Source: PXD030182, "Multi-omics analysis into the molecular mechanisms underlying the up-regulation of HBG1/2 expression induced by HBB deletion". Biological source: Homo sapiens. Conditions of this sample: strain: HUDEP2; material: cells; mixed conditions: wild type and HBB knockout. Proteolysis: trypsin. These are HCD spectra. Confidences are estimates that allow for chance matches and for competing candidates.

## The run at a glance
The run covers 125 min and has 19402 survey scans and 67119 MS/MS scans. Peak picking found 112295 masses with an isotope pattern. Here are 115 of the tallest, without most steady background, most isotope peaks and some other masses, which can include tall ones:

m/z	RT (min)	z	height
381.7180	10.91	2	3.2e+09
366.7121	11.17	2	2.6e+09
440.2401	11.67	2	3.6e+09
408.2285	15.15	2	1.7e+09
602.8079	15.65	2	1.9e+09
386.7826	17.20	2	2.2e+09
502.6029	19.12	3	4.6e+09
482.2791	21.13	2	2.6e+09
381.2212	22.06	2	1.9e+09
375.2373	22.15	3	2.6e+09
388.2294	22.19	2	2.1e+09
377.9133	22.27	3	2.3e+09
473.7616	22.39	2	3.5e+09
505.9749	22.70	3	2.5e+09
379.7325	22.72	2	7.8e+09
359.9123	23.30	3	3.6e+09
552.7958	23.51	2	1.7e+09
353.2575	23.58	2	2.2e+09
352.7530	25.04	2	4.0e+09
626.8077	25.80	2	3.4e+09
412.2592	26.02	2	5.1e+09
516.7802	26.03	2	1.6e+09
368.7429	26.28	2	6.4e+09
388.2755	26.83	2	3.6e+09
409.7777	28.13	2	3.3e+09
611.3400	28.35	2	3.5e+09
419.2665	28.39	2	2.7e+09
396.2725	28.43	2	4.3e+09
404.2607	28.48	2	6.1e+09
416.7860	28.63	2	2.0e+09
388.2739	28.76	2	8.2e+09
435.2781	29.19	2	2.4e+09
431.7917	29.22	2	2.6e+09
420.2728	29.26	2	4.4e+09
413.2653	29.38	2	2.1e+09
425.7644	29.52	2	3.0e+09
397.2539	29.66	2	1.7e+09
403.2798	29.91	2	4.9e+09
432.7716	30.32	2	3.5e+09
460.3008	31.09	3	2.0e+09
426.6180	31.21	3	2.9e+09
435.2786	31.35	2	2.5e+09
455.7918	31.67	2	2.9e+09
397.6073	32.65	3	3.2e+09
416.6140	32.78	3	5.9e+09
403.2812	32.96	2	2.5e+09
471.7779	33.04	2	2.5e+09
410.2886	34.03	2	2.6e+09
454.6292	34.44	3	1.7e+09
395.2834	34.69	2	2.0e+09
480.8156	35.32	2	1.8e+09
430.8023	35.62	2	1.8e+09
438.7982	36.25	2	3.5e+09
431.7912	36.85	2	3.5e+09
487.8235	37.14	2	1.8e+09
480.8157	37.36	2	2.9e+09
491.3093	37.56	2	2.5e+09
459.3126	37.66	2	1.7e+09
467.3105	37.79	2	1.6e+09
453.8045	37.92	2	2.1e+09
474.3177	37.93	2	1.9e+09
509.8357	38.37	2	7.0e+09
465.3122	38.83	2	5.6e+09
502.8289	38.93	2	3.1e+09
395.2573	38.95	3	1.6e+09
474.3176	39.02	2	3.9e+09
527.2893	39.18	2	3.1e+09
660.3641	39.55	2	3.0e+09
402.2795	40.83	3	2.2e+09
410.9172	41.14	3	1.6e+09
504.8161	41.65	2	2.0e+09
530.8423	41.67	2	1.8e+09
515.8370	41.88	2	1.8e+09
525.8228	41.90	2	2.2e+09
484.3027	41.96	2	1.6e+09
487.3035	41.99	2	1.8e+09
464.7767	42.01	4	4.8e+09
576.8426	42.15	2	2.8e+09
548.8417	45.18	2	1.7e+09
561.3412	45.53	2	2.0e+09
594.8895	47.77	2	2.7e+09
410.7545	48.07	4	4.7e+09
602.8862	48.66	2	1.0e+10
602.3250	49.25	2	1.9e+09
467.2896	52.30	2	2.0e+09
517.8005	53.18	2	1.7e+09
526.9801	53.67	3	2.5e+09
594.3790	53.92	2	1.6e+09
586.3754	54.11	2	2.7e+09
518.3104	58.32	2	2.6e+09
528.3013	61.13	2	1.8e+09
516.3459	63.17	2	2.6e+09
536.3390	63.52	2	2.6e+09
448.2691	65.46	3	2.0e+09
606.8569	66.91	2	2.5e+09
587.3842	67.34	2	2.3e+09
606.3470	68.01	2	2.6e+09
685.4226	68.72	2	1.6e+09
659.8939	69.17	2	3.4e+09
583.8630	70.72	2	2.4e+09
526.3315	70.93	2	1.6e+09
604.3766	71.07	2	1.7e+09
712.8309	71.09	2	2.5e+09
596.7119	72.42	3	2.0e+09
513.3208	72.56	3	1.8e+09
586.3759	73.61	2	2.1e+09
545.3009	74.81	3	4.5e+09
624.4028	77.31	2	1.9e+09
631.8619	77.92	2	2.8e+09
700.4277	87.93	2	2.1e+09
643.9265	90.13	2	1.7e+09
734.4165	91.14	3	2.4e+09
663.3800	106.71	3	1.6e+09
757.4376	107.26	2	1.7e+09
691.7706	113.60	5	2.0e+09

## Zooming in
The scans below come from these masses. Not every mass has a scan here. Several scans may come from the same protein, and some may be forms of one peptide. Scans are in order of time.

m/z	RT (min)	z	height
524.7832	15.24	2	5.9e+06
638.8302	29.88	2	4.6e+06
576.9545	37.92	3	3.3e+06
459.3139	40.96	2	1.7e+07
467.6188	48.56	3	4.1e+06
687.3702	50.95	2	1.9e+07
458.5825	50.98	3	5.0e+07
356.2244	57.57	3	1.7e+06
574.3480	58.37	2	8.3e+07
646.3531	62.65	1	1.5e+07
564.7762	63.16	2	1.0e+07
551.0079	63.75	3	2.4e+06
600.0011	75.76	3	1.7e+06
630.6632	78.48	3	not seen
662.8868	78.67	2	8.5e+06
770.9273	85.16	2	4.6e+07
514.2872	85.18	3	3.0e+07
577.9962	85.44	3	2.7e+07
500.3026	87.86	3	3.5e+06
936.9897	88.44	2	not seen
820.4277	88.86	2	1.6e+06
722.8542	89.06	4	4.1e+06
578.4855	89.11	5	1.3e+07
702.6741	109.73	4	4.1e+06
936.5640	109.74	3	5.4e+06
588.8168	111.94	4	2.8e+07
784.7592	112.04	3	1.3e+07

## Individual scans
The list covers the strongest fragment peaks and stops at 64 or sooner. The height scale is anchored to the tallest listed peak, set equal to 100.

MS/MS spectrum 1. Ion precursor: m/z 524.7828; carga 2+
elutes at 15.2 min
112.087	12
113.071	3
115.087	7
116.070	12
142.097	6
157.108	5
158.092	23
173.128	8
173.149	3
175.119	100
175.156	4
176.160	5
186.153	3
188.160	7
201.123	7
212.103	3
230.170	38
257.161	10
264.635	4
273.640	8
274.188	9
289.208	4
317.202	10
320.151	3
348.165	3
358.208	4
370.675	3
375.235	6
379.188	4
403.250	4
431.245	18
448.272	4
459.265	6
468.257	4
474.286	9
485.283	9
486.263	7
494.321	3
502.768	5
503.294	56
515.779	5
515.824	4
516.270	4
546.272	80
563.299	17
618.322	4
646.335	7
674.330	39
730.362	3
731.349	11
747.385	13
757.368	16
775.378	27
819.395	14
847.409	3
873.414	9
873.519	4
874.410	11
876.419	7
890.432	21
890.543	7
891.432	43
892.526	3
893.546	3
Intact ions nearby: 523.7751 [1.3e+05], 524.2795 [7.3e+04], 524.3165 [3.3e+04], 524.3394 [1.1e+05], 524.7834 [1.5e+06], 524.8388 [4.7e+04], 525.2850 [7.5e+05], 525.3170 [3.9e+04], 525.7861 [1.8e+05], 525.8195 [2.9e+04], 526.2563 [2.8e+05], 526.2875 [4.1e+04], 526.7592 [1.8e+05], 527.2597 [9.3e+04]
Rank 1: (+229.16)-SNDQTVR (near certain, 99%)
Source protein: Platelet-activating factor acetylhydrolase IB subunit beta (PAFAH1B1, P43034)
Matched peaks: R-NH3 immonium 112.087 | y1-H2O 157.108 | y1-NH3 158.092 | internal TV-CO 173.128 | y1 175.119 | internal TV 201.123 | cleaved tag 230.170 | y2-NH3 257.161 | y2 274.188 | a1 289.208 | b1 317.202 | y3-NH3 358.208 | y3 375.235 | a2 403.250 | b2 431.245 | y4-H2O 485.283 | y4-NH3 486.263 | y4 503.294 | precursor-H2O^2+ 515.779 | precursor-NH3^2+ 516.270 | b3 546.272 | y5 618.322 | a4 646.335 | b4 674.330 | a5 747.385 | b5-H2O 757.368 | b5 775.378

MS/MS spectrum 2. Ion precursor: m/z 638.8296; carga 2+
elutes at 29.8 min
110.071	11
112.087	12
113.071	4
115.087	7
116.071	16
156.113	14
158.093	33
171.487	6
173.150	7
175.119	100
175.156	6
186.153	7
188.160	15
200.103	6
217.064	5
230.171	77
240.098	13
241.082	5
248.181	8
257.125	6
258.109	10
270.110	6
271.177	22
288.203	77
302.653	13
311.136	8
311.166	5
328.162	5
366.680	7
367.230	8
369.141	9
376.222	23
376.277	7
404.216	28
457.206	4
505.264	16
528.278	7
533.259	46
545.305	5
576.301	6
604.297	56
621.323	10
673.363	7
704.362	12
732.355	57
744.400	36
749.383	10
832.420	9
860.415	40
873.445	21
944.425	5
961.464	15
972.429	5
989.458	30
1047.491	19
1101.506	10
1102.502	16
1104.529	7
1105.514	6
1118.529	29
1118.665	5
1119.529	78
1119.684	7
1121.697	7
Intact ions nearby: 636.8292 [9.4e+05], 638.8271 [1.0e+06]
Rank 1: [+229.1629]-C[+71.0371]EAQQELR (very likely, 90%)
Source protein: Cytospin-B (SPECC1, Q5M775)
Matched peaks: R-NH3 immonium 112.087 | y1-NH3 158.093 | y1 175.119 | internal AQ 200.103 | cleaved tag 230.171 | internal QE-H2O 240.098 | internal QQ 257.125 | internal QE 258.109 | y2-NH3 271.177 | y2 288.203 | internal AQQ 328.162 | a1 376.222 | b1 404.216 | internal EAQQ 457.206 | a2 505.264 | y4-NH3 528.278 | b2 533.259 | y4 545.305 | a3 576.301 | b3 604.297 | y5 673.363 | a4 704.362 | b4 732.355 | y6 744.400 | a5 832.420 | b5 860.415 | y7 873.445 | a6 961.464 | b6-NH3 972.429 | b6 989.458

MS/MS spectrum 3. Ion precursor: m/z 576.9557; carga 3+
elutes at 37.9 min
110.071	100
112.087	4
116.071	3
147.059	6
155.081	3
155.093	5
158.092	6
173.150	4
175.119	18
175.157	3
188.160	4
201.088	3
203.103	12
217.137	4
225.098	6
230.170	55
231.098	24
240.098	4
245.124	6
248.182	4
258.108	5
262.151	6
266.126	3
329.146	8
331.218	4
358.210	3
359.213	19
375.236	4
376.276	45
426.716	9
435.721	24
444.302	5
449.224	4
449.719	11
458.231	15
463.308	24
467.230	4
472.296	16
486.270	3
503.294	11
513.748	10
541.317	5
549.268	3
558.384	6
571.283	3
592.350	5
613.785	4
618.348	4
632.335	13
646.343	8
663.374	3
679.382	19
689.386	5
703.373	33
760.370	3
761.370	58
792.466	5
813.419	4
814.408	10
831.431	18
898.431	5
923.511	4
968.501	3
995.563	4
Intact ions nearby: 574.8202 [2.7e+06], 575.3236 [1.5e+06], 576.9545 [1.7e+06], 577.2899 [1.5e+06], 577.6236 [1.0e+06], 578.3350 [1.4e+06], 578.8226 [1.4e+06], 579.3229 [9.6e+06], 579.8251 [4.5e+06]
Rank 1: [+229.1629]-EIC[+71.0371]DHQAEQLSR (very likely, 90%)
Source protein: Cytospin-B (SPECC1, Q5M775)
Matched peaks: H immonium 110.071 | R-NH3 immonium 112.087 | y1-NH3 158.092 | y1 175.119 | internal AE 201.088 | cleaved tag 230.170 | internal EQ-H2O 240.098 | y2-NH3 245.124 | internal EQ 258.108 | y2 262.151 | internal HQ 266.126 | internal QAE 329.146 | a1 331.218 | y3-NH3 358.210 | b1 359.213 | y3 375.236 | a2 444.302 | b5^2+ 449.719 | b2 472.296 | y4-NH3 486.270 | y4 503.294 | b6^2+ 513.748 | b7^2+ 549.268 | precursor-NH3^3+ 571.283 | b8^2+ 613.785 | a3 618.348 | y5 632.335 | b3 646.343 | y6 703.373 | b4 761.370 | y7-H2O 813.419 | y7-NH3 814.408 | y7 831.431 | b5 898.431

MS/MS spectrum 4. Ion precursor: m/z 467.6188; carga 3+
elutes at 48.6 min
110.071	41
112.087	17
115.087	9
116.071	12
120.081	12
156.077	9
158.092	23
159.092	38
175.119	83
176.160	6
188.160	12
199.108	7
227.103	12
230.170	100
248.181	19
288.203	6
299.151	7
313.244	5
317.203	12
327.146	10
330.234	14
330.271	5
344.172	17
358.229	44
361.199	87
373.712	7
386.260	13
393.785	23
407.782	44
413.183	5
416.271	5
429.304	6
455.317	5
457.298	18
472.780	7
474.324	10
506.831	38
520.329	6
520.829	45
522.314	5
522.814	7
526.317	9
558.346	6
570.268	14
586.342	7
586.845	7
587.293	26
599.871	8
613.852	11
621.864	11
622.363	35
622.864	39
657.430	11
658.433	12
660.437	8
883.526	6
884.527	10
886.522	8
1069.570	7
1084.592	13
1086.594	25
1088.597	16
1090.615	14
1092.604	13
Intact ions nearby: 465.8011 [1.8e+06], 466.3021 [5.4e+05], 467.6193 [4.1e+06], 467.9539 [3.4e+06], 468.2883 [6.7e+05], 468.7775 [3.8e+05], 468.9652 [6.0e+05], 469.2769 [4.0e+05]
Rank 1: (+229.16)-QVK(+229.16)PEWR (near certain, 98%)
Source protein: RPA-related protein RADX (RADX, Q6NSI4)
Matched peaks: R-NH3 immonium 112.087 | y1-NH3 158.092 | W immonium 159.092 | y1 175.119 | internal PE-CO 199.108 | internal PE 227.103 | cleaved tag 230.170 | a1 330.234 | y2-NH3 344.172 | b1 358.229 | y2 361.199 | b3^2+ 407.782 | internal PEW 413.183 | a2 429.304 | internal K(+229.16)P 455.317 | b2 457.298 | y5^2+ 472.780 | b5^2+ 520.829 | y6^2+ 522.314 | y6^2+ iso1 522.814 | y4-NH3 570.268 | y4 587.293

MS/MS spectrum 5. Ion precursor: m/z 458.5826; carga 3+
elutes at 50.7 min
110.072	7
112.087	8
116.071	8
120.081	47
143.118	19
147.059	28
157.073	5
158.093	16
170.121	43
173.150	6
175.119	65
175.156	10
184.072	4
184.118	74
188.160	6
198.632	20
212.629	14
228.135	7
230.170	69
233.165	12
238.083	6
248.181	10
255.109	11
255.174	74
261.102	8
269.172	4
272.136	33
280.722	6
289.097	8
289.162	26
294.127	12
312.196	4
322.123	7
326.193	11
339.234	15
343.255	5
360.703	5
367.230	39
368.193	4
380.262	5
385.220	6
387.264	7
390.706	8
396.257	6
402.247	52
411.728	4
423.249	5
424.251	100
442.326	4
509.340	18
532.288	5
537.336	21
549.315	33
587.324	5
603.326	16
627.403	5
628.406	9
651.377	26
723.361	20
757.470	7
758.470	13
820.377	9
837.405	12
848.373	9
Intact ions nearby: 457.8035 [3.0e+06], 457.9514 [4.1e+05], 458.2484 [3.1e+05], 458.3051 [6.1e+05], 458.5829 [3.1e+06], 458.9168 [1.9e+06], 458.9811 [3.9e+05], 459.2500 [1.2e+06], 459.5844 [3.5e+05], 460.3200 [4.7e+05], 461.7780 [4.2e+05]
Rank 1: [+229.1629]-HGINC[+71.0371]FINR (very likely, 90%)
Source protein: T-complex protein 1 subunit beta (CCT2, P78371)
Matched peaks: H immonium 110.072 | R-NH3 immonium 112.087 | F immonium 120.081 | y1-NH3 158.093 | y1 175.119 | b1^2+ 184.118 | b2^2+ 212.629 | internal IN 228.135 | cleaved tag 230.170 | internal NC[+71.0371]-CO 261.102 | b3^2+ 269.172 | y2-NH3 272.136 | internal NC[+71.0371] 289.097 | y2 289.162 | internal C[+71.0371]F-CO 294.127 | internal C[+71.0371]F 322.123 | b4^2+ 326.193 | a1 339.234 | b1 367.230 | y3-NH3 385.220 | a2 396.257 | y3 402.247 | b2 424.251 | a3 509.340 | y4-NH3 532.288 | b3 537.336 | y4 549.315 | b4 651.377 | y5 723.361 | y6-NH3 820.377 | y6 837.405

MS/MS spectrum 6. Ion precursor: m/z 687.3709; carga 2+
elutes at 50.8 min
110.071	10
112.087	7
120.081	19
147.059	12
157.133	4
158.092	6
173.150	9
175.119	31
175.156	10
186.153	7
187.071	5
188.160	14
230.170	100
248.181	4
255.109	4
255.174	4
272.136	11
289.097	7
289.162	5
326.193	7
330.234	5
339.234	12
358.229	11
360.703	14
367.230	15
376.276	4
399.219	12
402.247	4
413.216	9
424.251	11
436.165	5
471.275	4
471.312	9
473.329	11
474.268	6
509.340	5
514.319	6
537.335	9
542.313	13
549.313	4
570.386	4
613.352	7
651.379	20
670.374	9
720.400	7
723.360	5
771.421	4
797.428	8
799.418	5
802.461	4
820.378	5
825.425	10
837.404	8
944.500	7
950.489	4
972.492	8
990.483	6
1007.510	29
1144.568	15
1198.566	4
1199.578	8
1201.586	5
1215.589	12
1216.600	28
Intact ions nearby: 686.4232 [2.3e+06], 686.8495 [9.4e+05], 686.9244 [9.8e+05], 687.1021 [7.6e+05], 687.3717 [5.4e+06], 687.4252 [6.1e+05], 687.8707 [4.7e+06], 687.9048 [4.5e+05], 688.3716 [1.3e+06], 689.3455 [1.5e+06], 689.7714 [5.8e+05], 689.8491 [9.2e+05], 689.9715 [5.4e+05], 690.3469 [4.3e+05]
The same neutral mass as scan 5, in a different charge state and at about the same time. Recurring here: that scan's b4, b4^2+, y1, y2, y3, y4, y5 and y6.
Rank 1: [+229.1629]-HGINC[+71.0371]FINR (very likely, 90%)
Source protein: T-complex protein 1 subunit beta (CCT2, P78371)
Matched peaks: H immonium 110.071 | R-NH3 immonium 112.087 | F immonium 120.081 | y1-NH3 158.092 | y1 175.119 | cleaved tag 230.170 | y2-NH3 272.136 | y2 289.162 | b4^2+ 326.193 | a1 339.234 | b1 367.230 | y3 402.247 | b5^2+ 413.216 | b2 424.251 | internal NC[+71.0371]F 436.165 | a3 509.340 | b3 537.335 | y4 549.313 | b4 651.379 | y5 723.360 | a5 797.428 | y6-NH3 820.378 | b5 825.425 | y6 837.404 | a6 944.500 | y7 950.489 | b6 972.492 | y8-NH3 990.483 | y8 1007.510

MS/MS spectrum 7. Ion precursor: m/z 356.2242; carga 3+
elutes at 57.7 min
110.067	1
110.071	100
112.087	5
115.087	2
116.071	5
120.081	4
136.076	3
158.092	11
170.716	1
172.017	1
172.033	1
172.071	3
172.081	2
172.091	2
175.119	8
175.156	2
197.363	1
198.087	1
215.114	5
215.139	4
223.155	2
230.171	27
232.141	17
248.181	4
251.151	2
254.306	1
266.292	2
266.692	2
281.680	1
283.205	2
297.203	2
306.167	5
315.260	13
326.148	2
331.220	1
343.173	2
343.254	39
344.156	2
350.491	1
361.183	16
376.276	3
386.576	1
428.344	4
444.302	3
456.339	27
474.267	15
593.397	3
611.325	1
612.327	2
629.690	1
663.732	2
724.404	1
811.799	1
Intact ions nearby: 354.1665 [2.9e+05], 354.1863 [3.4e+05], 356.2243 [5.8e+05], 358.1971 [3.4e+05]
Rank 1: (+229.16)-LLHLEGR (very likely, 95%)
Source protein: Zinc finger protein 398 (ZNF398, Q8TD17)
Matched peaks: H immonium 110.071 | R-NH3 immonium 112.087 | y1-NH3 158.092 | y3-H2O^2+ 172.091 | y1 175.119 | y2-NH3 215.114 | internal LH-CO 223.155 | cleaved tag 230.171 | y2 232.141 | internal LH 251.151 | b3^2+ 297.203 | y5^2+ 306.167 | a1 315.260 | y3-H2O 343.173 | b1 343.254 | y3-NH3 344.156 | y3 361.183 | a2 428.344 | b2 456.339 | y4 474.267 | b3 593.397 | y5 611.325 | y6 724.404

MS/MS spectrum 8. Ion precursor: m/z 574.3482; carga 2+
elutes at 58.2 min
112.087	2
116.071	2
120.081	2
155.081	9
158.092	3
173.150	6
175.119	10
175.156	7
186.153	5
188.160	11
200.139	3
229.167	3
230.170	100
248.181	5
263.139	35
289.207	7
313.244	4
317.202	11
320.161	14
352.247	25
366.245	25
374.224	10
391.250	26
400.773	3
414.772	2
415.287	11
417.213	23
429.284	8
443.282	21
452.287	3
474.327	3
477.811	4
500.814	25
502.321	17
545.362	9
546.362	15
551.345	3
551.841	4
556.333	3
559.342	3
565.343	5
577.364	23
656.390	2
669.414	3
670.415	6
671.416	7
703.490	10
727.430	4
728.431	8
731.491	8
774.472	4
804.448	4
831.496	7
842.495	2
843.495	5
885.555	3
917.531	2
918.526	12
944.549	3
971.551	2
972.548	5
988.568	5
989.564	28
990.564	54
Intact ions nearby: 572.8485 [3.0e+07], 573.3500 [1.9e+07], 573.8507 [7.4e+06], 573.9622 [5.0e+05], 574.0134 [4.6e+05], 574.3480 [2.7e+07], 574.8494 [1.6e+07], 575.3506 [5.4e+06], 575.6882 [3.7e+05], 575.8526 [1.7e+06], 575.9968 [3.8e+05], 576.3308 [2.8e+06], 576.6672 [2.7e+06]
Rank 1: (+229.16)-SGK(+229.16)PGPF (very likely, 95%)
Source protein: Platelet-activating factor acetylhydrolase IB subunit beta (PAFAH1B1, P43034)
Matched peaks: F immonium 120.081 | cleaved tag 230.170 | y2 263.139 | a1 289.207 | b1 317.202 | y3 320.161 | b2 374.224 | b4^2+ 414.772 | y4 417.213 | b5^2+ 443.282 | precursor-H2O^2+ 565.343 | a3 703.490 | y5 774.472 | y6 831.496 | b5 885.555

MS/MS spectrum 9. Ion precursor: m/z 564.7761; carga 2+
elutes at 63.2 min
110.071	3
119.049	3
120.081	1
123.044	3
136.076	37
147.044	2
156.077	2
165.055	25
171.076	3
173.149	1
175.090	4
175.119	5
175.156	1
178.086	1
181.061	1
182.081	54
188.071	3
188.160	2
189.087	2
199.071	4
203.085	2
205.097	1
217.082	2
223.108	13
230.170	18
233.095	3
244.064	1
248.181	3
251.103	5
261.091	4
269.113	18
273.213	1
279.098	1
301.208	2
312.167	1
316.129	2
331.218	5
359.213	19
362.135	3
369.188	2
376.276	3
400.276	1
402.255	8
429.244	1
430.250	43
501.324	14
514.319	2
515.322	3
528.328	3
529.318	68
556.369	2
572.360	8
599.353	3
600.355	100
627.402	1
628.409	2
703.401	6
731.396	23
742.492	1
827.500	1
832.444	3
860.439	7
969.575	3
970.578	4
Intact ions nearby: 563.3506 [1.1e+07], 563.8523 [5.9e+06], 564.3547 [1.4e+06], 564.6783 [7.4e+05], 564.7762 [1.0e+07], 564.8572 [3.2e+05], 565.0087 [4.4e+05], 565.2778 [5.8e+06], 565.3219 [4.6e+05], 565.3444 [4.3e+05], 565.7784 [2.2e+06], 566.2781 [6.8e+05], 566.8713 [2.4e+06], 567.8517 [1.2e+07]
Rank 1: (+229.16)-EAVAMESY (near certain, 99%)
Source protein: T-complex protein 1 subunit beta (CCT2, P78371)
Matched peaks: Y immonium 136.076 | internal AM-CO 175.090 | y1 182.081 | internal ES-CO 189.087 | internal ES-H2O 199.071 | internal AM 203.085 | internal ES 217.082 | cleaved tag 230.170 | internal ME-CO 233.095 | y2-H2O 251.103 | internal ME 261.091 | y2 269.113 | a1 331.218 | b1 359.213 | a2 402.255 | b2 430.250 | a3 501.324 | b3 529.318 | a4 572.360 | b4 600.355 | a5 703.401 | b5 731.396 | a6 832.444 | b6 860.439

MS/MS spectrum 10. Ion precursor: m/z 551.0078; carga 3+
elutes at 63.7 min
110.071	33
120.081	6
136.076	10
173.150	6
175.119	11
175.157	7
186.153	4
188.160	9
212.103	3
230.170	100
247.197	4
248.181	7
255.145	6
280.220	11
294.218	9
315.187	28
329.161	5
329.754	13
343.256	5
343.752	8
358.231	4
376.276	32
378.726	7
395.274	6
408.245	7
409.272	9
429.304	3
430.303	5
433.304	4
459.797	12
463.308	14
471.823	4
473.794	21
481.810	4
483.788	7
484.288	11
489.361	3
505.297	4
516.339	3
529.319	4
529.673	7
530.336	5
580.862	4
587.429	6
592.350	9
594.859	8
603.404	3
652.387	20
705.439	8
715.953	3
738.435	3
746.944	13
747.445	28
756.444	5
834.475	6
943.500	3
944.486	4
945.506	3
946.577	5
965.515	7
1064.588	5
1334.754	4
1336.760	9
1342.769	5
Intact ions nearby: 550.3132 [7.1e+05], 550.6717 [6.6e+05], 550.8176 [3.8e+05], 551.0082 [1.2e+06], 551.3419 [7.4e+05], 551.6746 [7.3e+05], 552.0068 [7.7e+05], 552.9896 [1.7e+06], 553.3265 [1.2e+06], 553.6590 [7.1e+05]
Rank 1: (+229.16)-K(+229.16)VMELESK(+229.16) (near certain, 99%)
Source protein: Platelet-activating factor acetylhydrolase IB subunit beta (PAFAH1B1, P43034)
Matched peaks: cleaved tag 230.170 | b1^2+ 294.218 | b2^2+ 343.752 | y1 376.276 | b3^2+ 409.272 | y2 463.308 | b4^2+ 473.794 | b5^2+ 530.336 | b1 587.429 | y3 592.350 | b6^2+ 594.859 | y4 705.439 | y5 834.475 | b4 946.577 | y6 965.515 | y7 1064.588

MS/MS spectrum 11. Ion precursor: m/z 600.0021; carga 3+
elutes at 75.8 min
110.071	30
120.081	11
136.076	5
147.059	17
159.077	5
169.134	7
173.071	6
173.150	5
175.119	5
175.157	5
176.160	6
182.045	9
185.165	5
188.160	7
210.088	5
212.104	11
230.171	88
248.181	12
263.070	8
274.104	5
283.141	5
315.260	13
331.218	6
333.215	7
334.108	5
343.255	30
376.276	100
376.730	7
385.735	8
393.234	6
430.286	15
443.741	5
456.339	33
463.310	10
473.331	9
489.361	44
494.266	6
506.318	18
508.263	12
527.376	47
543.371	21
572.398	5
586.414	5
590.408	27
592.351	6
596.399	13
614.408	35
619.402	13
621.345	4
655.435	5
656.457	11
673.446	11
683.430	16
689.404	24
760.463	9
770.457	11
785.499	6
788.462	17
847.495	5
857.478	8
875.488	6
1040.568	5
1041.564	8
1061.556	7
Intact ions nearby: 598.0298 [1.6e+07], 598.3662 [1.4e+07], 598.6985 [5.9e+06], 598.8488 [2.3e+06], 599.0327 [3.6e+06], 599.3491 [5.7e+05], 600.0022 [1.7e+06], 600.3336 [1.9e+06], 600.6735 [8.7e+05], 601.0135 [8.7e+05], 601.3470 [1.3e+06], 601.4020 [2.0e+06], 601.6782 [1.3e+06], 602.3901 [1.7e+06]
Rank 1: [+229.1629]-LLASC[+71.0371]SADM[+15.9949]TIK[+229.1629] (very likely, 90%)
Source protein: Platelet-activating factor acetylhydrolase IB subunit beta (PAFAH1B1, P43034)
Matched peaks: internal AS 159.077 | cleaved tag 230.171 | internal DM[+15.9949] 263.070 | internal SAD 274.104 | a1 315.260 | internal ADM[+15.9949] 334.108 | b1 343.255 | y1 376.276 | b2 456.339 | y2 489.361 | b3 527.376 | y3-H2O 572.398 | a4 586.414 | y3 590.408 | b4-H2O 596.399 | b4 614.408 | y4-CH4SO 673.446 | a5 760.463 | b5 788.462 | a6 847.495 | b6-H2O 857.478 | b6 875.488 | b8 1061.556

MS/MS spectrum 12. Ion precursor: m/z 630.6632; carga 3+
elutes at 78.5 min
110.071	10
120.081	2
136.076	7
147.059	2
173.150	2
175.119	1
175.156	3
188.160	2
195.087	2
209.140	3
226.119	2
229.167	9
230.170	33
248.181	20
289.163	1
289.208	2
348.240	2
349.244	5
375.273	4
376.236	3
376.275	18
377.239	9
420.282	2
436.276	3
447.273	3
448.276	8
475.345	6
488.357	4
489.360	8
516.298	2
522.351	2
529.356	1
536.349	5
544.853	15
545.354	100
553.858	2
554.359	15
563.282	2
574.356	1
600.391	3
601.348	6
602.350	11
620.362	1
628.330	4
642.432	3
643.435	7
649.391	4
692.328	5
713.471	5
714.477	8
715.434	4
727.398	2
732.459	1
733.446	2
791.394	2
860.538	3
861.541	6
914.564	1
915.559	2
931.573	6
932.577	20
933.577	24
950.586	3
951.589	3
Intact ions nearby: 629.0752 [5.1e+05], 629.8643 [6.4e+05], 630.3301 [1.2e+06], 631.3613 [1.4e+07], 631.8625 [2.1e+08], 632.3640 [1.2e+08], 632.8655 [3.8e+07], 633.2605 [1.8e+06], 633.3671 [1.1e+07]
Rank 1: [+229.1629]-M[+15.9949]WEVQTGYC[+71.0371]VK[+229.1629] via the M+1 peak (likely, 70%) / other (long shot, 30%)
Source protein: Platelet-activating factor acetylhydrolase IB subunit beta (PAFAH1B1, P43034), if the peptide is right
Matched peaks: Y immonium 136.076 | cleaved tag 230.170 | y1 376.275 | y2 475.345 | b2 563.282 | b3-CH4SO 628.330 | y3 649.391 | b3 692.328 | b4-CH4SO 727.398 | b4 791.394

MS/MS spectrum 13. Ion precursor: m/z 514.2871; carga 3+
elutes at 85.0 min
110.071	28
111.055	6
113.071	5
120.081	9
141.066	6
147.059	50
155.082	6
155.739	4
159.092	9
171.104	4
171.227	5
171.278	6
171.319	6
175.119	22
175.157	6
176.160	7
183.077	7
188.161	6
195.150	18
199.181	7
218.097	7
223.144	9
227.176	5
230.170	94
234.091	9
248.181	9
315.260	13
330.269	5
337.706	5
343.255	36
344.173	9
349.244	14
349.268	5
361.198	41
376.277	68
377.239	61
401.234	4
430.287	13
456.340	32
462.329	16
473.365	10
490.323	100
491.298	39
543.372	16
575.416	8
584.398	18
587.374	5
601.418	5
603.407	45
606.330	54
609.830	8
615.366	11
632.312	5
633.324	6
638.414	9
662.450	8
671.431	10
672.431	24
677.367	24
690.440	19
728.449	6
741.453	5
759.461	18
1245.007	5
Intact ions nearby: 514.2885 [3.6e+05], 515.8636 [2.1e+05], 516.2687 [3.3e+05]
Rank 1: [+229.1629]-FILSC[+71.0371]ADDK[+229.1629] (very likely, 90%)
Source protein: Platelet-activating factor acetylhydrolase IB subunit beta (PAFAH1B1, P43034)
Matched peaks: F immonium 120.081 | internal IL-CO 199.181 | internal IL 227.176 | cleaved tag 230.170 | a1 349.244 | y1 376.277 | b1 377.239 | a2 462.329 | b2 490.323 | y2 491.298 | a3 575.416 | b3 603.407 | y3 606.330 | b4-H2O 672.431 | y4 677.367 | b4 690.440

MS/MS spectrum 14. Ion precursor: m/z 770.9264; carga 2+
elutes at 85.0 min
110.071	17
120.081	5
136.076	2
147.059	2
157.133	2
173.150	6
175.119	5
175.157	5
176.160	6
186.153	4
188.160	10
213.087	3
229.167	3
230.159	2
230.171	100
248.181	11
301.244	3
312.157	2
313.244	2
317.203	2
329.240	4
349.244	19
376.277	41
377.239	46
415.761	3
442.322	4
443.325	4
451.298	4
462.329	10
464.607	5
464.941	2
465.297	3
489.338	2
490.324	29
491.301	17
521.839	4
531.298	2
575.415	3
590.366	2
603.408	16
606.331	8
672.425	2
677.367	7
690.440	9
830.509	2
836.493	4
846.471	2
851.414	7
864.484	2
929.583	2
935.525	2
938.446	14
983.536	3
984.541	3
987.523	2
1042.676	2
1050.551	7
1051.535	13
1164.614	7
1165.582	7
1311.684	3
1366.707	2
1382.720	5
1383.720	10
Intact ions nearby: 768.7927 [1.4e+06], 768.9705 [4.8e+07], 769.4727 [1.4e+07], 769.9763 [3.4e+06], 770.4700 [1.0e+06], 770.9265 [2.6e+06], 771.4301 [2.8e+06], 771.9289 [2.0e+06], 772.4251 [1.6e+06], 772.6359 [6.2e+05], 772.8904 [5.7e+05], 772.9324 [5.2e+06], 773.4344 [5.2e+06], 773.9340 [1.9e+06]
Same neutral mass as scan 13, at another charge and at about the same time. The peaks in common include scan 13's b1, b2, b3, b4, y1, y2, y3 and y4.
Rank 1: [+229.1629]-FILSC[+71.0371]ADDK[+229.1629] (very likely, 90%)
Source protein: Platelet-activating factor acetylhydrolase IB subunit beta (PAFAH1B1, P43034)
Matched peaks: F immonium 120.081 | cleaved tag 230.171 | a1 349.244 | y1 376.277 | b1 377.239 | a2 462.329 | b2 490.324 | y2 491.301 | a3 575.415 | b3 603.408 | y3 606.331 | b4-H2O 672.425 | y4 677.367 | b4 690.440 | a5 836.493 | b5-H2O 846.471 | y5 851.414 | b5 864.484 | b6 935.525 | y6 938.446 | b7 1050.551 | y7 1051.535 | y8 1164.614 | b8 1165.582

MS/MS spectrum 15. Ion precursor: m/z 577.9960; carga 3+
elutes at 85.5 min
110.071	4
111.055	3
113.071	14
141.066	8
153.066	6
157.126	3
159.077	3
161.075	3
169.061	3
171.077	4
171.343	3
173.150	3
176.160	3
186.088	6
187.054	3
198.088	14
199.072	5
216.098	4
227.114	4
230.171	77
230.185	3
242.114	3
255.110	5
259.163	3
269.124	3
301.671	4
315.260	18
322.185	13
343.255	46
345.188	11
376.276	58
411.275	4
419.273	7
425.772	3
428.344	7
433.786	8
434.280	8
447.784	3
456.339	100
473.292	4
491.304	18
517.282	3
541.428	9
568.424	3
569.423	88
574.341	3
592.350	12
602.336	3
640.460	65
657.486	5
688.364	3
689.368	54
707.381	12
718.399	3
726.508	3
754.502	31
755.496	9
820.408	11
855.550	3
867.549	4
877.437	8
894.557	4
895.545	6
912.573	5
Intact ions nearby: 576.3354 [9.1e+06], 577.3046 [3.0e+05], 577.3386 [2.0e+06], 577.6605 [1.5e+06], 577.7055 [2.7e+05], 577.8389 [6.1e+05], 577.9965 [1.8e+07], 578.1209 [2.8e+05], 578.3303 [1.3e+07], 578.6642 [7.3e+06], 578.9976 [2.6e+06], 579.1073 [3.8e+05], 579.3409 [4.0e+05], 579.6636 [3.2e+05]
Rank 1: (+229.16)-ILIANTGMD(-18.01)TDK(+229.16) (very likely, 85%) / other (long shot, 15%)
Source protein: T-complex protein 1 subunit beta (CCT2, P78371)
Matched peaks: internal TG-H2O 141.066 | internal TG 159.077 | internal D(-18.01)T-CO 171.077 | internal AN 186.088 | internal NT-H2O 198.088 | internal D(-18.01)T 199.072 | internal NT 216.098 | cleaved tag 230.171 | a1 315.260 | b1 343.255 | y4^2+ 345.188 | y1 376.276 | a2 428.344 | b2 456.339 | y2-H2O 473.292 | y2 491.304 | a3 541.428 | b3 569.423 | y3-H2O 574.341 | y3 592.350 | b4 640.460 | y4 689.368 | a5 726.508 | b5 754.502 | y5 820.408 | b6 855.550 | y6 877.437 | b7-H2O 894.557 | b7-NH3 895.545 | b7 912.573

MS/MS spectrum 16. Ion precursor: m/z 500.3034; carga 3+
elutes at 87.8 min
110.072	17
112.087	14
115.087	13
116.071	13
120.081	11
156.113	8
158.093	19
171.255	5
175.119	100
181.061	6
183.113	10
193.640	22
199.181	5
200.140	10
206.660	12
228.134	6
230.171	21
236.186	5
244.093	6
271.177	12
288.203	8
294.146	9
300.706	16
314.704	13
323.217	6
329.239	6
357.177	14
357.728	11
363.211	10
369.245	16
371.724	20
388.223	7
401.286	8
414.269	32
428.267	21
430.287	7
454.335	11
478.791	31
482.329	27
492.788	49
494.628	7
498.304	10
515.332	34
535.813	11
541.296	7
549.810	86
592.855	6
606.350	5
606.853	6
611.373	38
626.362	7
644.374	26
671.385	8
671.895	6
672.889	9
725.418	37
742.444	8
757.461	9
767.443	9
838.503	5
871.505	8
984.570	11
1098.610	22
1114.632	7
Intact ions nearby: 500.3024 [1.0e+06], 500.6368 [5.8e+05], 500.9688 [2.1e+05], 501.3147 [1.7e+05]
Rank 1: (+229.16)-RLENLENLLR (near certain, 99%)
Source protein: Zinc finger protein 398 (ZNF398, Q8TD17) (or a close relative)
Matched peaks: R-NH3 immonium 112.087 | y1-NH3 158.093 | y1 175.119 | b1^2+ 193.640 | internal NL-CO 200.140 | internal NL 228.134 | cleaved tag 230.171 | internal EN 244.093 | y2-NH3 271.177 | y2 288.203 | b3^2+ 314.704 | internal LEN 357.177 | b4-NH3^2+ 363.211 | b4^2+ 371.724 | y3 401.286 | b5^2+ 428.267 | b2-NH3 482.329 | b6^2+ 492.788 | precursor-NH3^3+ 494.628 | y4-NH3 498.304 | y4 515.332 | b7-NH3^2+ 541.296 | b7^2+ 549.810 | b8^2+ 606.350 | b8^2+ iso1 606.853 | b3-NH3 611.373 | y5-H2O 626.362 | y5 644.374 | b4-NH3 725.418 | b4 742.444 | y6 757.461 | b5-NH3 838.503 | y7 871.505 | b6 984.570 | b7 1098.610

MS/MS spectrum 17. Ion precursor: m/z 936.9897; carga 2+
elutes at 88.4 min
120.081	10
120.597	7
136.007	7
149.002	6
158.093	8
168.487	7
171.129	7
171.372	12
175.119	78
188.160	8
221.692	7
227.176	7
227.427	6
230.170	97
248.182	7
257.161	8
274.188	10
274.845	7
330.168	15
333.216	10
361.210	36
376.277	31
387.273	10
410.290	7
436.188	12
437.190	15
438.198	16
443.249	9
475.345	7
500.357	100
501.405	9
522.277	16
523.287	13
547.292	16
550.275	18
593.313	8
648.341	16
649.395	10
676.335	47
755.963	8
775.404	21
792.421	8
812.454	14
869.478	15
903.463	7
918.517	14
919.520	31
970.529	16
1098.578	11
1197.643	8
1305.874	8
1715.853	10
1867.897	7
Rank 1: [+229.1629]-MWEVQTGYC[+71.0371]VK[+229.1629] (very likely, 90%)
Source protein: Platelet-activating factor acetylhydrolase IB subunit beta (PAFAH1B1, P43034)
Matched peaks: cleaved tag 230.170 | a1 333.216 | b1 361.210 | y1 376.277 | internal YC[+71.0371]V 437.190 | y2 475.345 | b2 547.292 | a3 648.341 | y3 649.395 | b3 676.335 | b4 775.404 | y4 812.454 | y5 869.478 | b5 903.463 | y6 970.529 | y7 1098.578 | y8 1197.643

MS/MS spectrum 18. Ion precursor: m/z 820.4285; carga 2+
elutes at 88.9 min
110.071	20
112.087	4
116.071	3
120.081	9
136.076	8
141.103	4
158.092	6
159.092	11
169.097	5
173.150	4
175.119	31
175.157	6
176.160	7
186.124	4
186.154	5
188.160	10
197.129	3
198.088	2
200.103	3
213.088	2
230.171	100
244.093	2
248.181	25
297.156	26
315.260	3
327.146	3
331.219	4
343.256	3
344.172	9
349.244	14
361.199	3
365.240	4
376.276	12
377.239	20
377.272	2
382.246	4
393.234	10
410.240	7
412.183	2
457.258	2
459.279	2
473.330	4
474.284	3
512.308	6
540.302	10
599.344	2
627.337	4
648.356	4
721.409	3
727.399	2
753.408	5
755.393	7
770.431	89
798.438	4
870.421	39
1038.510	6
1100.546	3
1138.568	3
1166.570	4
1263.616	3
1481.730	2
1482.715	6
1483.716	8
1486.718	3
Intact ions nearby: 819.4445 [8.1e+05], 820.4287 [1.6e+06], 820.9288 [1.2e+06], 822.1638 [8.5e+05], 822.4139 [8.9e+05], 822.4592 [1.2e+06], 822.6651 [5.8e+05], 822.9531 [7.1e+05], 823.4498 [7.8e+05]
Rank 1: (+229.16)-FYSQDPAQIWR (near certain, 99%)
Source protein: Succinate-semialdehyde dehydrogenase, mitochondrial (ALDH5A1, P51649)
Matched peaks: R-NH3 immonium 112.087 | F immonium 120.081 | Y immonium 136.076 | internal PA-CO 141.103 | y1-NH3 158.092 | W immonium 159.092 | internal PA 169.097 | y1 175.119 | internal AQ 200.103 | internal DP 213.088 | cleaved tag 230.171 | internal QD 244.093 | internal PAQ 297.156 | y2-NH3 344.172 | a1 349.244 | y2 361.199 | b1 377.239 | internal PAQI 410.240 | internal QDPA 412.183 | y3-NH3 457.258 | y3 474.284 | a2 512.308 | b2 540.302 | a3 599.344 | b3 627.337 | a4 727.399 | y6-NH3 753.408 | b4 755.393 | y6 770.431 | b5 870.421 | b7 1038.510 | y9 1100.546 | a8 1138.568 | b8 1166.570 | y10 1263.616

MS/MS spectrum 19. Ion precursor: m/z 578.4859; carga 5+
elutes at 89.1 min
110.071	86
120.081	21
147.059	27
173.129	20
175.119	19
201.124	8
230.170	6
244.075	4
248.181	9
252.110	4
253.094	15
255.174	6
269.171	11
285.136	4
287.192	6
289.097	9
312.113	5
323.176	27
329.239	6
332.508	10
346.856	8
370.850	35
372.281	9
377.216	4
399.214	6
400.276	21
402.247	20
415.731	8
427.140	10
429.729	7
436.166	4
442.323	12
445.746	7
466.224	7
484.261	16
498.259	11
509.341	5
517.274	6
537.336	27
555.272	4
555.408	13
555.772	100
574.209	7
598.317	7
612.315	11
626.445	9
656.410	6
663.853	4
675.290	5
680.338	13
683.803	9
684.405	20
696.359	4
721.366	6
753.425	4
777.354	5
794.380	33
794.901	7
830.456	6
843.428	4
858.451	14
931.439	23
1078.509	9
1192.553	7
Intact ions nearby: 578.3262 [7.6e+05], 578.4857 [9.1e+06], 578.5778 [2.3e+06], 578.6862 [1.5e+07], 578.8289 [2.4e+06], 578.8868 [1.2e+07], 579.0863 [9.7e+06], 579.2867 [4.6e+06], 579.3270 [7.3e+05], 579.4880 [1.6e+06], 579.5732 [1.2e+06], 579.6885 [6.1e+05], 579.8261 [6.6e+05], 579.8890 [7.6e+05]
Rank 1: [+229.1629]-GIHFC[+71.0371]HDLVSLC[+71.0371]NFHNYDNLR (very likely, 90%)
Source protein: Glutaminase kidney isoform, mitochondrial (GLS, O94925)
Matched peaks: H immonium 110.071 | F immonium 120.081 | internal SL-CO 173.129 | y1 175.119 | internal SL 201.124 | cleaved tag 230.170 | internal HN 252.110 | internal HD 253.094 | b3^2+ 269.171 | internal HF 285.136 | b1 287.192 | internal C[+71.0371]N 289.097 | internal C[+71.0371]H 312.113 | b6^3+ 332.508 | b7^3+ 370.850 | a2 372.281 | b2 400.276 | y3 402.247 | internal C[+71.0371]HD 427.140 | b5^2+ 429.729 | internal C[+71.0371]NF 436.166 | y7^2+ 466.224 | b6^2+ 498.259 | a3 509.341 | y4 517.274 | b3 537.336 | b7^2+ 555.772 | internal FC[+71.0371]HD 574.209 | b8^2+ 612.315 | a4 656.410 | y10-NH3^2+ 675.290 | y5 680.338 | y10^2+ 683.803 | b4 684.405 | b10-H2O^2+ 696.359 | y6-NH3 777.354 | y6 794.380 | a5 830.456 | b5 858.451 | y7 931.439 | y8 1078.509 | y9 1192.553

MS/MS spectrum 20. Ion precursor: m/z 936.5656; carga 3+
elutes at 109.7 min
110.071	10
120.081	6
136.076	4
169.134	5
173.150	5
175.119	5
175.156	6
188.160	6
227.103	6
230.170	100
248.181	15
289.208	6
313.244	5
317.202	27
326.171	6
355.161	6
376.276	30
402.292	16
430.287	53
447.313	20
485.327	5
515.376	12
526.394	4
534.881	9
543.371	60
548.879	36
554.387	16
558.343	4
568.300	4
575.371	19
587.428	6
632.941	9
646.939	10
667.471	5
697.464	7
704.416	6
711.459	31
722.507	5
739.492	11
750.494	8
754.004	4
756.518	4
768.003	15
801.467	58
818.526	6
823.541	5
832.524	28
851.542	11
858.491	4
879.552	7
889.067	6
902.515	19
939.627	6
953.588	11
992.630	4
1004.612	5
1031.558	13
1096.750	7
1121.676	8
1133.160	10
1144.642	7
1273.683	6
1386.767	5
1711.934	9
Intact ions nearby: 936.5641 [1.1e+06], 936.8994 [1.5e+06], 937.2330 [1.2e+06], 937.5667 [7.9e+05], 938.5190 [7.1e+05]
Rank 1: (+229.16)-SLLPVK(+229.16)PVEIEIETPEQAK(+229.16) (near certain, 99%)
Source protein: DNA repair protein complementing XP-C cells (XPC, Q01831)
Matched peaks: internal PE 227.103 | cleaved tag 230.170 | a1 289.208 | b1 317.202 | internal PVE 326.171 | internal PEQ 355.161 | y1 376.276 | a2 402.292 | b2 430.287 | y2 447.313 | a3 515.376 | b3 543.371 | b6^2+ 548.879 | internal PVK(+229.16) 554.387 | y3-NH3 558.343 | internal PVEIE 568.300 | y3 575.371 | b8^2+ 646.939 | internal LPVK(+229.16) 667.471 | y4 704.416 | b9^2+ 711.459 | b5 739.492 | b10^2+ 768.003 | y5 801.467 | b11^2+ 832.524 | internal PVK(+229.16)PVE 879.552 | b12^2+ 889.067 | y6 902.515 | b13^2+ 953.588 | y7 1031.558 | b6 1096.750 | y16^2+ 1133.160 | y8 1144.642 | y9 1273.683 | y10 1386.767 | y13 1711.934

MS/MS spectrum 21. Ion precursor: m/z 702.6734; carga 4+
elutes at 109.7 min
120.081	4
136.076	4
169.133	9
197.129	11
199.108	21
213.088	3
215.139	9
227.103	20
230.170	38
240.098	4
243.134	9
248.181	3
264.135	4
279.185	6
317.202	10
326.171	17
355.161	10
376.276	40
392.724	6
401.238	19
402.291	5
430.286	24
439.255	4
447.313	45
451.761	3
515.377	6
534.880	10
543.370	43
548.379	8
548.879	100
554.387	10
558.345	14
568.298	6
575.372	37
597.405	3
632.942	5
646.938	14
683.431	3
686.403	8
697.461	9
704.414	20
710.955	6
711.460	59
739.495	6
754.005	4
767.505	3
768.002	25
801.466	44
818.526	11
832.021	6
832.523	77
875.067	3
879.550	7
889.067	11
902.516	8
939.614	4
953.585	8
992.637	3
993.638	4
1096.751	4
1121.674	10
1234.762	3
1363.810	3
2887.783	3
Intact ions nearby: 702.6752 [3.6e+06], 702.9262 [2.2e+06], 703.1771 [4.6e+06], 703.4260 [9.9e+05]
Same neutral mass as scan 20, at another charge and at about the same time. Recurring here: that scan's b12^2+, b13^2+, y1, y2, y3, y4, y5 and y6.
Rank 1: (+229.16)-SLLPVK(+229.16)PVEIEIETPEQAK(+229.16) (near certain, 99%)
Source protein: DNA repair protein complementing XP-C cells (XPC, Q01831)
Matched peaks: internal PV-CO 169.133 | internal PV 197.129 | internal TP 199.108 | internal EI-CO 215.139 | internal PE 227.103 | cleaved tag 230.170 | internal EI 243.134 | b1 317.202 | internal PVE 326.171 | internal PEQ 355.161 | y1 376.276 | y5-NH3^2+ 392.724 | y5^2+ 401.238 | a2 402.291 | b2 430.286 | internal PVEI 439.255 | y2 447.313 | y6^2+ 451.761 | a3 515.377 | b3 543.370 | b6^2+ 548.879 | internal PVK(+229.16) 554.387 | y3-NH3 558.345 | internal PVEIE 568.298 | y3 575.372 | b7^2+ 597.405 | b8^2+ 646.938 | internal K(+229.16)PVE 683.431 | y4-H2O 686.403 | y4 704.414 | b9^2+ 711.460 | b5 739.495 | b10^2+ 768.002 | y5 801.466 | b11^2+ 832.523 | internal PVK(+229.16)PVE 879.550 | b12^2+ 889.067 | y6 902.516 | b13^2+ 953.585 | b6 1096.751

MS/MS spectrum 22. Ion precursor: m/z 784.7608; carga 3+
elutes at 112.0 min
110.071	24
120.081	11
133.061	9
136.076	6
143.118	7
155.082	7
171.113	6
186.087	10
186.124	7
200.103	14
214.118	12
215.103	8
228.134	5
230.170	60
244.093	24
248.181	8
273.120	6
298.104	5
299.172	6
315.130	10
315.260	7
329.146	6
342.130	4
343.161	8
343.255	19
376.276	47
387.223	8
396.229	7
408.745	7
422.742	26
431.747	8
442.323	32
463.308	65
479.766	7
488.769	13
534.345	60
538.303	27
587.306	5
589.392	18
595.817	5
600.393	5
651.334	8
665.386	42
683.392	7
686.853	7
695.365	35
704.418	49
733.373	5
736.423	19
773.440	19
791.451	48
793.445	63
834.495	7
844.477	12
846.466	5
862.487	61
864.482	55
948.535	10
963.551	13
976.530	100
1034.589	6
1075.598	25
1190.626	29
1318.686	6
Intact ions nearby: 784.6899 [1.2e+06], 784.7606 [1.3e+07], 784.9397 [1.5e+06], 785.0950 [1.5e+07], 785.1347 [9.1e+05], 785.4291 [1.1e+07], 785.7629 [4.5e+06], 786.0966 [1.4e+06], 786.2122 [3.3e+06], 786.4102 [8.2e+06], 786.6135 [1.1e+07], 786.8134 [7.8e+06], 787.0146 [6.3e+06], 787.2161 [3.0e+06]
Rank 1: (+229.16)-IVFDSANVDQAVAGAMASK(+229.16) (near certain, 99%)
Source protein: Succinate-semialdehyde dehydrogenase, mitochondrial (ALDH5A1, P51649)
Matched peaks: F immonium 120.081 | internal AV-CO 143.118 | internal AV 171.113 | internal AN 186.087 | internal NV-CO 186.124 | internal QA 200.103 | internal NV 214.118 | internal VD 215.103 | internal VAG 228.134 | cleaved tag 230.170 | internal DQ 244.093 | internal SAN 273.120 | internal QAV 299.172 | internal DQA 315.130 | a1 315.260 | internal NVD 329.146 | internal VDQ 343.161 | b1 343.255 | y1 376.276 | b2 442.323 | y2 463.308 | y3 534.345 | b3 589.392 | y4 665.386 | b4 704.418 | y5 736.423 | b5-H2O 773.440 | b5 791.451 | y6 793.445 | a6 834.495 | b6-H2O 844.477 | y7-H2O 846.466 | b6 862.487 | y7 864.482 | a7 948.535 | y8 963.551 | b7 976.530 | y9 1034.589 | b8 1075.598 | b9 1190.626 | b10 1318.686

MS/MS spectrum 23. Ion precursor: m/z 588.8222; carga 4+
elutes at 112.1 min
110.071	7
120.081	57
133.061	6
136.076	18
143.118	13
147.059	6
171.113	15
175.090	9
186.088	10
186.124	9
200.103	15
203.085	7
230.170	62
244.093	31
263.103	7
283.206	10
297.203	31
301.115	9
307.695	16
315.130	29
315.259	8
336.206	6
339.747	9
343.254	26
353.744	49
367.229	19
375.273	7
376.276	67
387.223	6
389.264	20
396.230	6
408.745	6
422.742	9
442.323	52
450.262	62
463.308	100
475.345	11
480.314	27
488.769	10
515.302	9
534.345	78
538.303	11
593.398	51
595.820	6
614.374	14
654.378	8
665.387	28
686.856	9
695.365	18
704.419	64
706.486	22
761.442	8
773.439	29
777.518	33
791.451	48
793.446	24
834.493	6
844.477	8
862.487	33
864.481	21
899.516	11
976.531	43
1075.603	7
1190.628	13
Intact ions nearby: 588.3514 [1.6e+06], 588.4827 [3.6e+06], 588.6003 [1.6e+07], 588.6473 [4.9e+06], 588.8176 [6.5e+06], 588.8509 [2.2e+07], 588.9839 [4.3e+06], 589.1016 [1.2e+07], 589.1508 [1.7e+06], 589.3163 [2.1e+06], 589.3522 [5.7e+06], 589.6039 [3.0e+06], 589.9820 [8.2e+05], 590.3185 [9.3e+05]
Same neutral mass as scan 22, at another charge and at about the same time. Recurring here: that scan's b8, b9, y1, y2, y3, y4, y6 and y7.
Rank 1: (+229.16)-IVFDSANVDQAVAGAMASK(+229.16) (near certain, 99%)
Source protein: Succinate-semialdehyde dehydrogenase, mitochondrial (ALDH5A1, P51649)
Matched peaks: F immonium 120.081 | internal AV-CO 143.118 | internal AV 171.113 | internal AM-CO 175.090 | internal AN 186.088 | internal QA 200.103 | internal AM 203.085 | cleaved tag 230.170 | internal DQ 244.093 | internal FD 263.103 | internal DQA 315.130 | a1 315.259 | b1 343.254 | y1 376.276 | b2 442.323 | y2 463.308 | y3 534.345 | y4 665.387 | b4 704.419 | b5-H2O 773.439 | b5 791.451 | y6 793.446 | a6 834.493 | b6-H2O 844.477 | b6 862.487 | y7 864.481 | b7 976.531 | b8 1075.603 | b9 1190.628

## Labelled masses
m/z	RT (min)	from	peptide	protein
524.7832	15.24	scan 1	(+229.16)-SNDQTVR	PAFAH1B1
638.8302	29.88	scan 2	[+229.1629]-C[+71.0371]EAQQELR	SPECC1
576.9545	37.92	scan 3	[+229.1629]-EIC[+71.0371]DHQAEQLSR	SPECC1
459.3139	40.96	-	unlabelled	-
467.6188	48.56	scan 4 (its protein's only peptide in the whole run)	(+229.16)-QVK(+229.16)PEWR	RADX (rests on one peptide)
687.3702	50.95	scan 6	[+229.1629]-HGINC[+71.0371]FINR	CCT2
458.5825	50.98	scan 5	[+229.1629]-HGINC[+71.0371]FINR	CCT2
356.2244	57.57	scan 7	(+229.16)-LLHLEGR	ZNF398
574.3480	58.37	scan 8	(+229.16)-SGK(+229.16)PGPF	PAFAH1B1
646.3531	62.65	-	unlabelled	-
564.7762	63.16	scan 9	(+229.16)-EAVAMESY	CCT2
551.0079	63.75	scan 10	(+229.16)-K(+229.16)VMELESK(+229.16)	PAFAH1B1
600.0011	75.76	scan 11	[+229.1629]-LLASC[+71.0371]SADM[+15.9949]TIK[+229.1629]	PAFAH1B1
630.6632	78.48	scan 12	[+229.1629]-M[+15.9949]WEVQTGYC[+71.0371]VK[+229.1629] via the M+1 peak (uncertain)	PAFAH1B1, if the peptide is right
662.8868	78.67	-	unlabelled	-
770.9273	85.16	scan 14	[+229.1629]-FILSC[+71.0371]ADDK[+229.1629]	PAFAH1B1
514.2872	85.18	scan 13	[+229.1629]-FILSC[+71.0371]ADDK[+229.1629]	PAFAH1B1
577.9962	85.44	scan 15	(+229.16)-ILIANTGMD(-18.01)TDK(+229.16)	CCT2
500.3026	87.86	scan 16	(+229.16)-RLENLENLLR	ZNF398 (or a close relative)
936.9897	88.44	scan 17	[+229.1629]-MWEVQTGYC[+71.0371]VK[+229.1629]	PAFAH1B1
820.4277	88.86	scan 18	(+229.16)-FYSQDPAQIWR	ALDH5A1
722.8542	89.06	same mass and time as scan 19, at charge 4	[+229.1629]-GIHFC[+71.0371]HDLVSLC[+71.0371]NFHNYDNLR	GLS
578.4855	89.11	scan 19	[+229.1629]-GIHFC[+71.0371]HDLVSLC[+71.0371]NFHNYDNLR	GLS
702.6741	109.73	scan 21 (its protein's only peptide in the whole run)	(+229.16)-SLLPVK(+229.16)PVEIEIETPEQAK(+229.16)	XPC (rests on one peptide)
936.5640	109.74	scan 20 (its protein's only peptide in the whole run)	(+229.16)-SLLPVK(+229.16)PVEIEIETPEQAK(+229.16)	XPC (rests on one peptide)
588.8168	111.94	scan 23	(+229.16)-IVFDSANVDQAVAGAMASK(+229.16)	ALDH5A1
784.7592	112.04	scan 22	(+229.16)-IVFDSANVDQAVAGAMASK(+229.16)	ALDH5A1

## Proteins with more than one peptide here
- Scans 1, 8, 10, 11, 13, 14 and 17: 6 peptides of Platelet-activating factor acetylhydrolase IB subunit beta (PAFAH1B1, P43034). These scans cover residues 64-71, 164-175, 218-228, 253-259, 304-310 and 352-360 of its 410 residues. Scan 12 may belong here too.
- Scans 2 and 3: 2 peptides of Cytospin-B (SPECC1, Q5M775). These scans cover residues 631-642 and 740-747 of its 1068 residues.
- Scans 5, 6, 9 and 15: 3 peptides of T-complex protein 1 subunit beta (CCT2, P78371). These scans cover residues 237-248, 285-293 and 432-439 of its 535 residues.
- Scans 7 and 16: 2 peptides of Zinc finger protein 398 (ZNF398, Q8TD17). These scans cover residues 64-70 and 112-121 of its 642 residues. 1 of the peptides could also come from a close relative.
- Scans 18, 22 and 23: 2 peptides of Succinate-semialdehyde dehydrogenase, mitochondrial (ALDH5A1, P51649). These scans cover residues 314-332 and 470-480 of its 535 residues.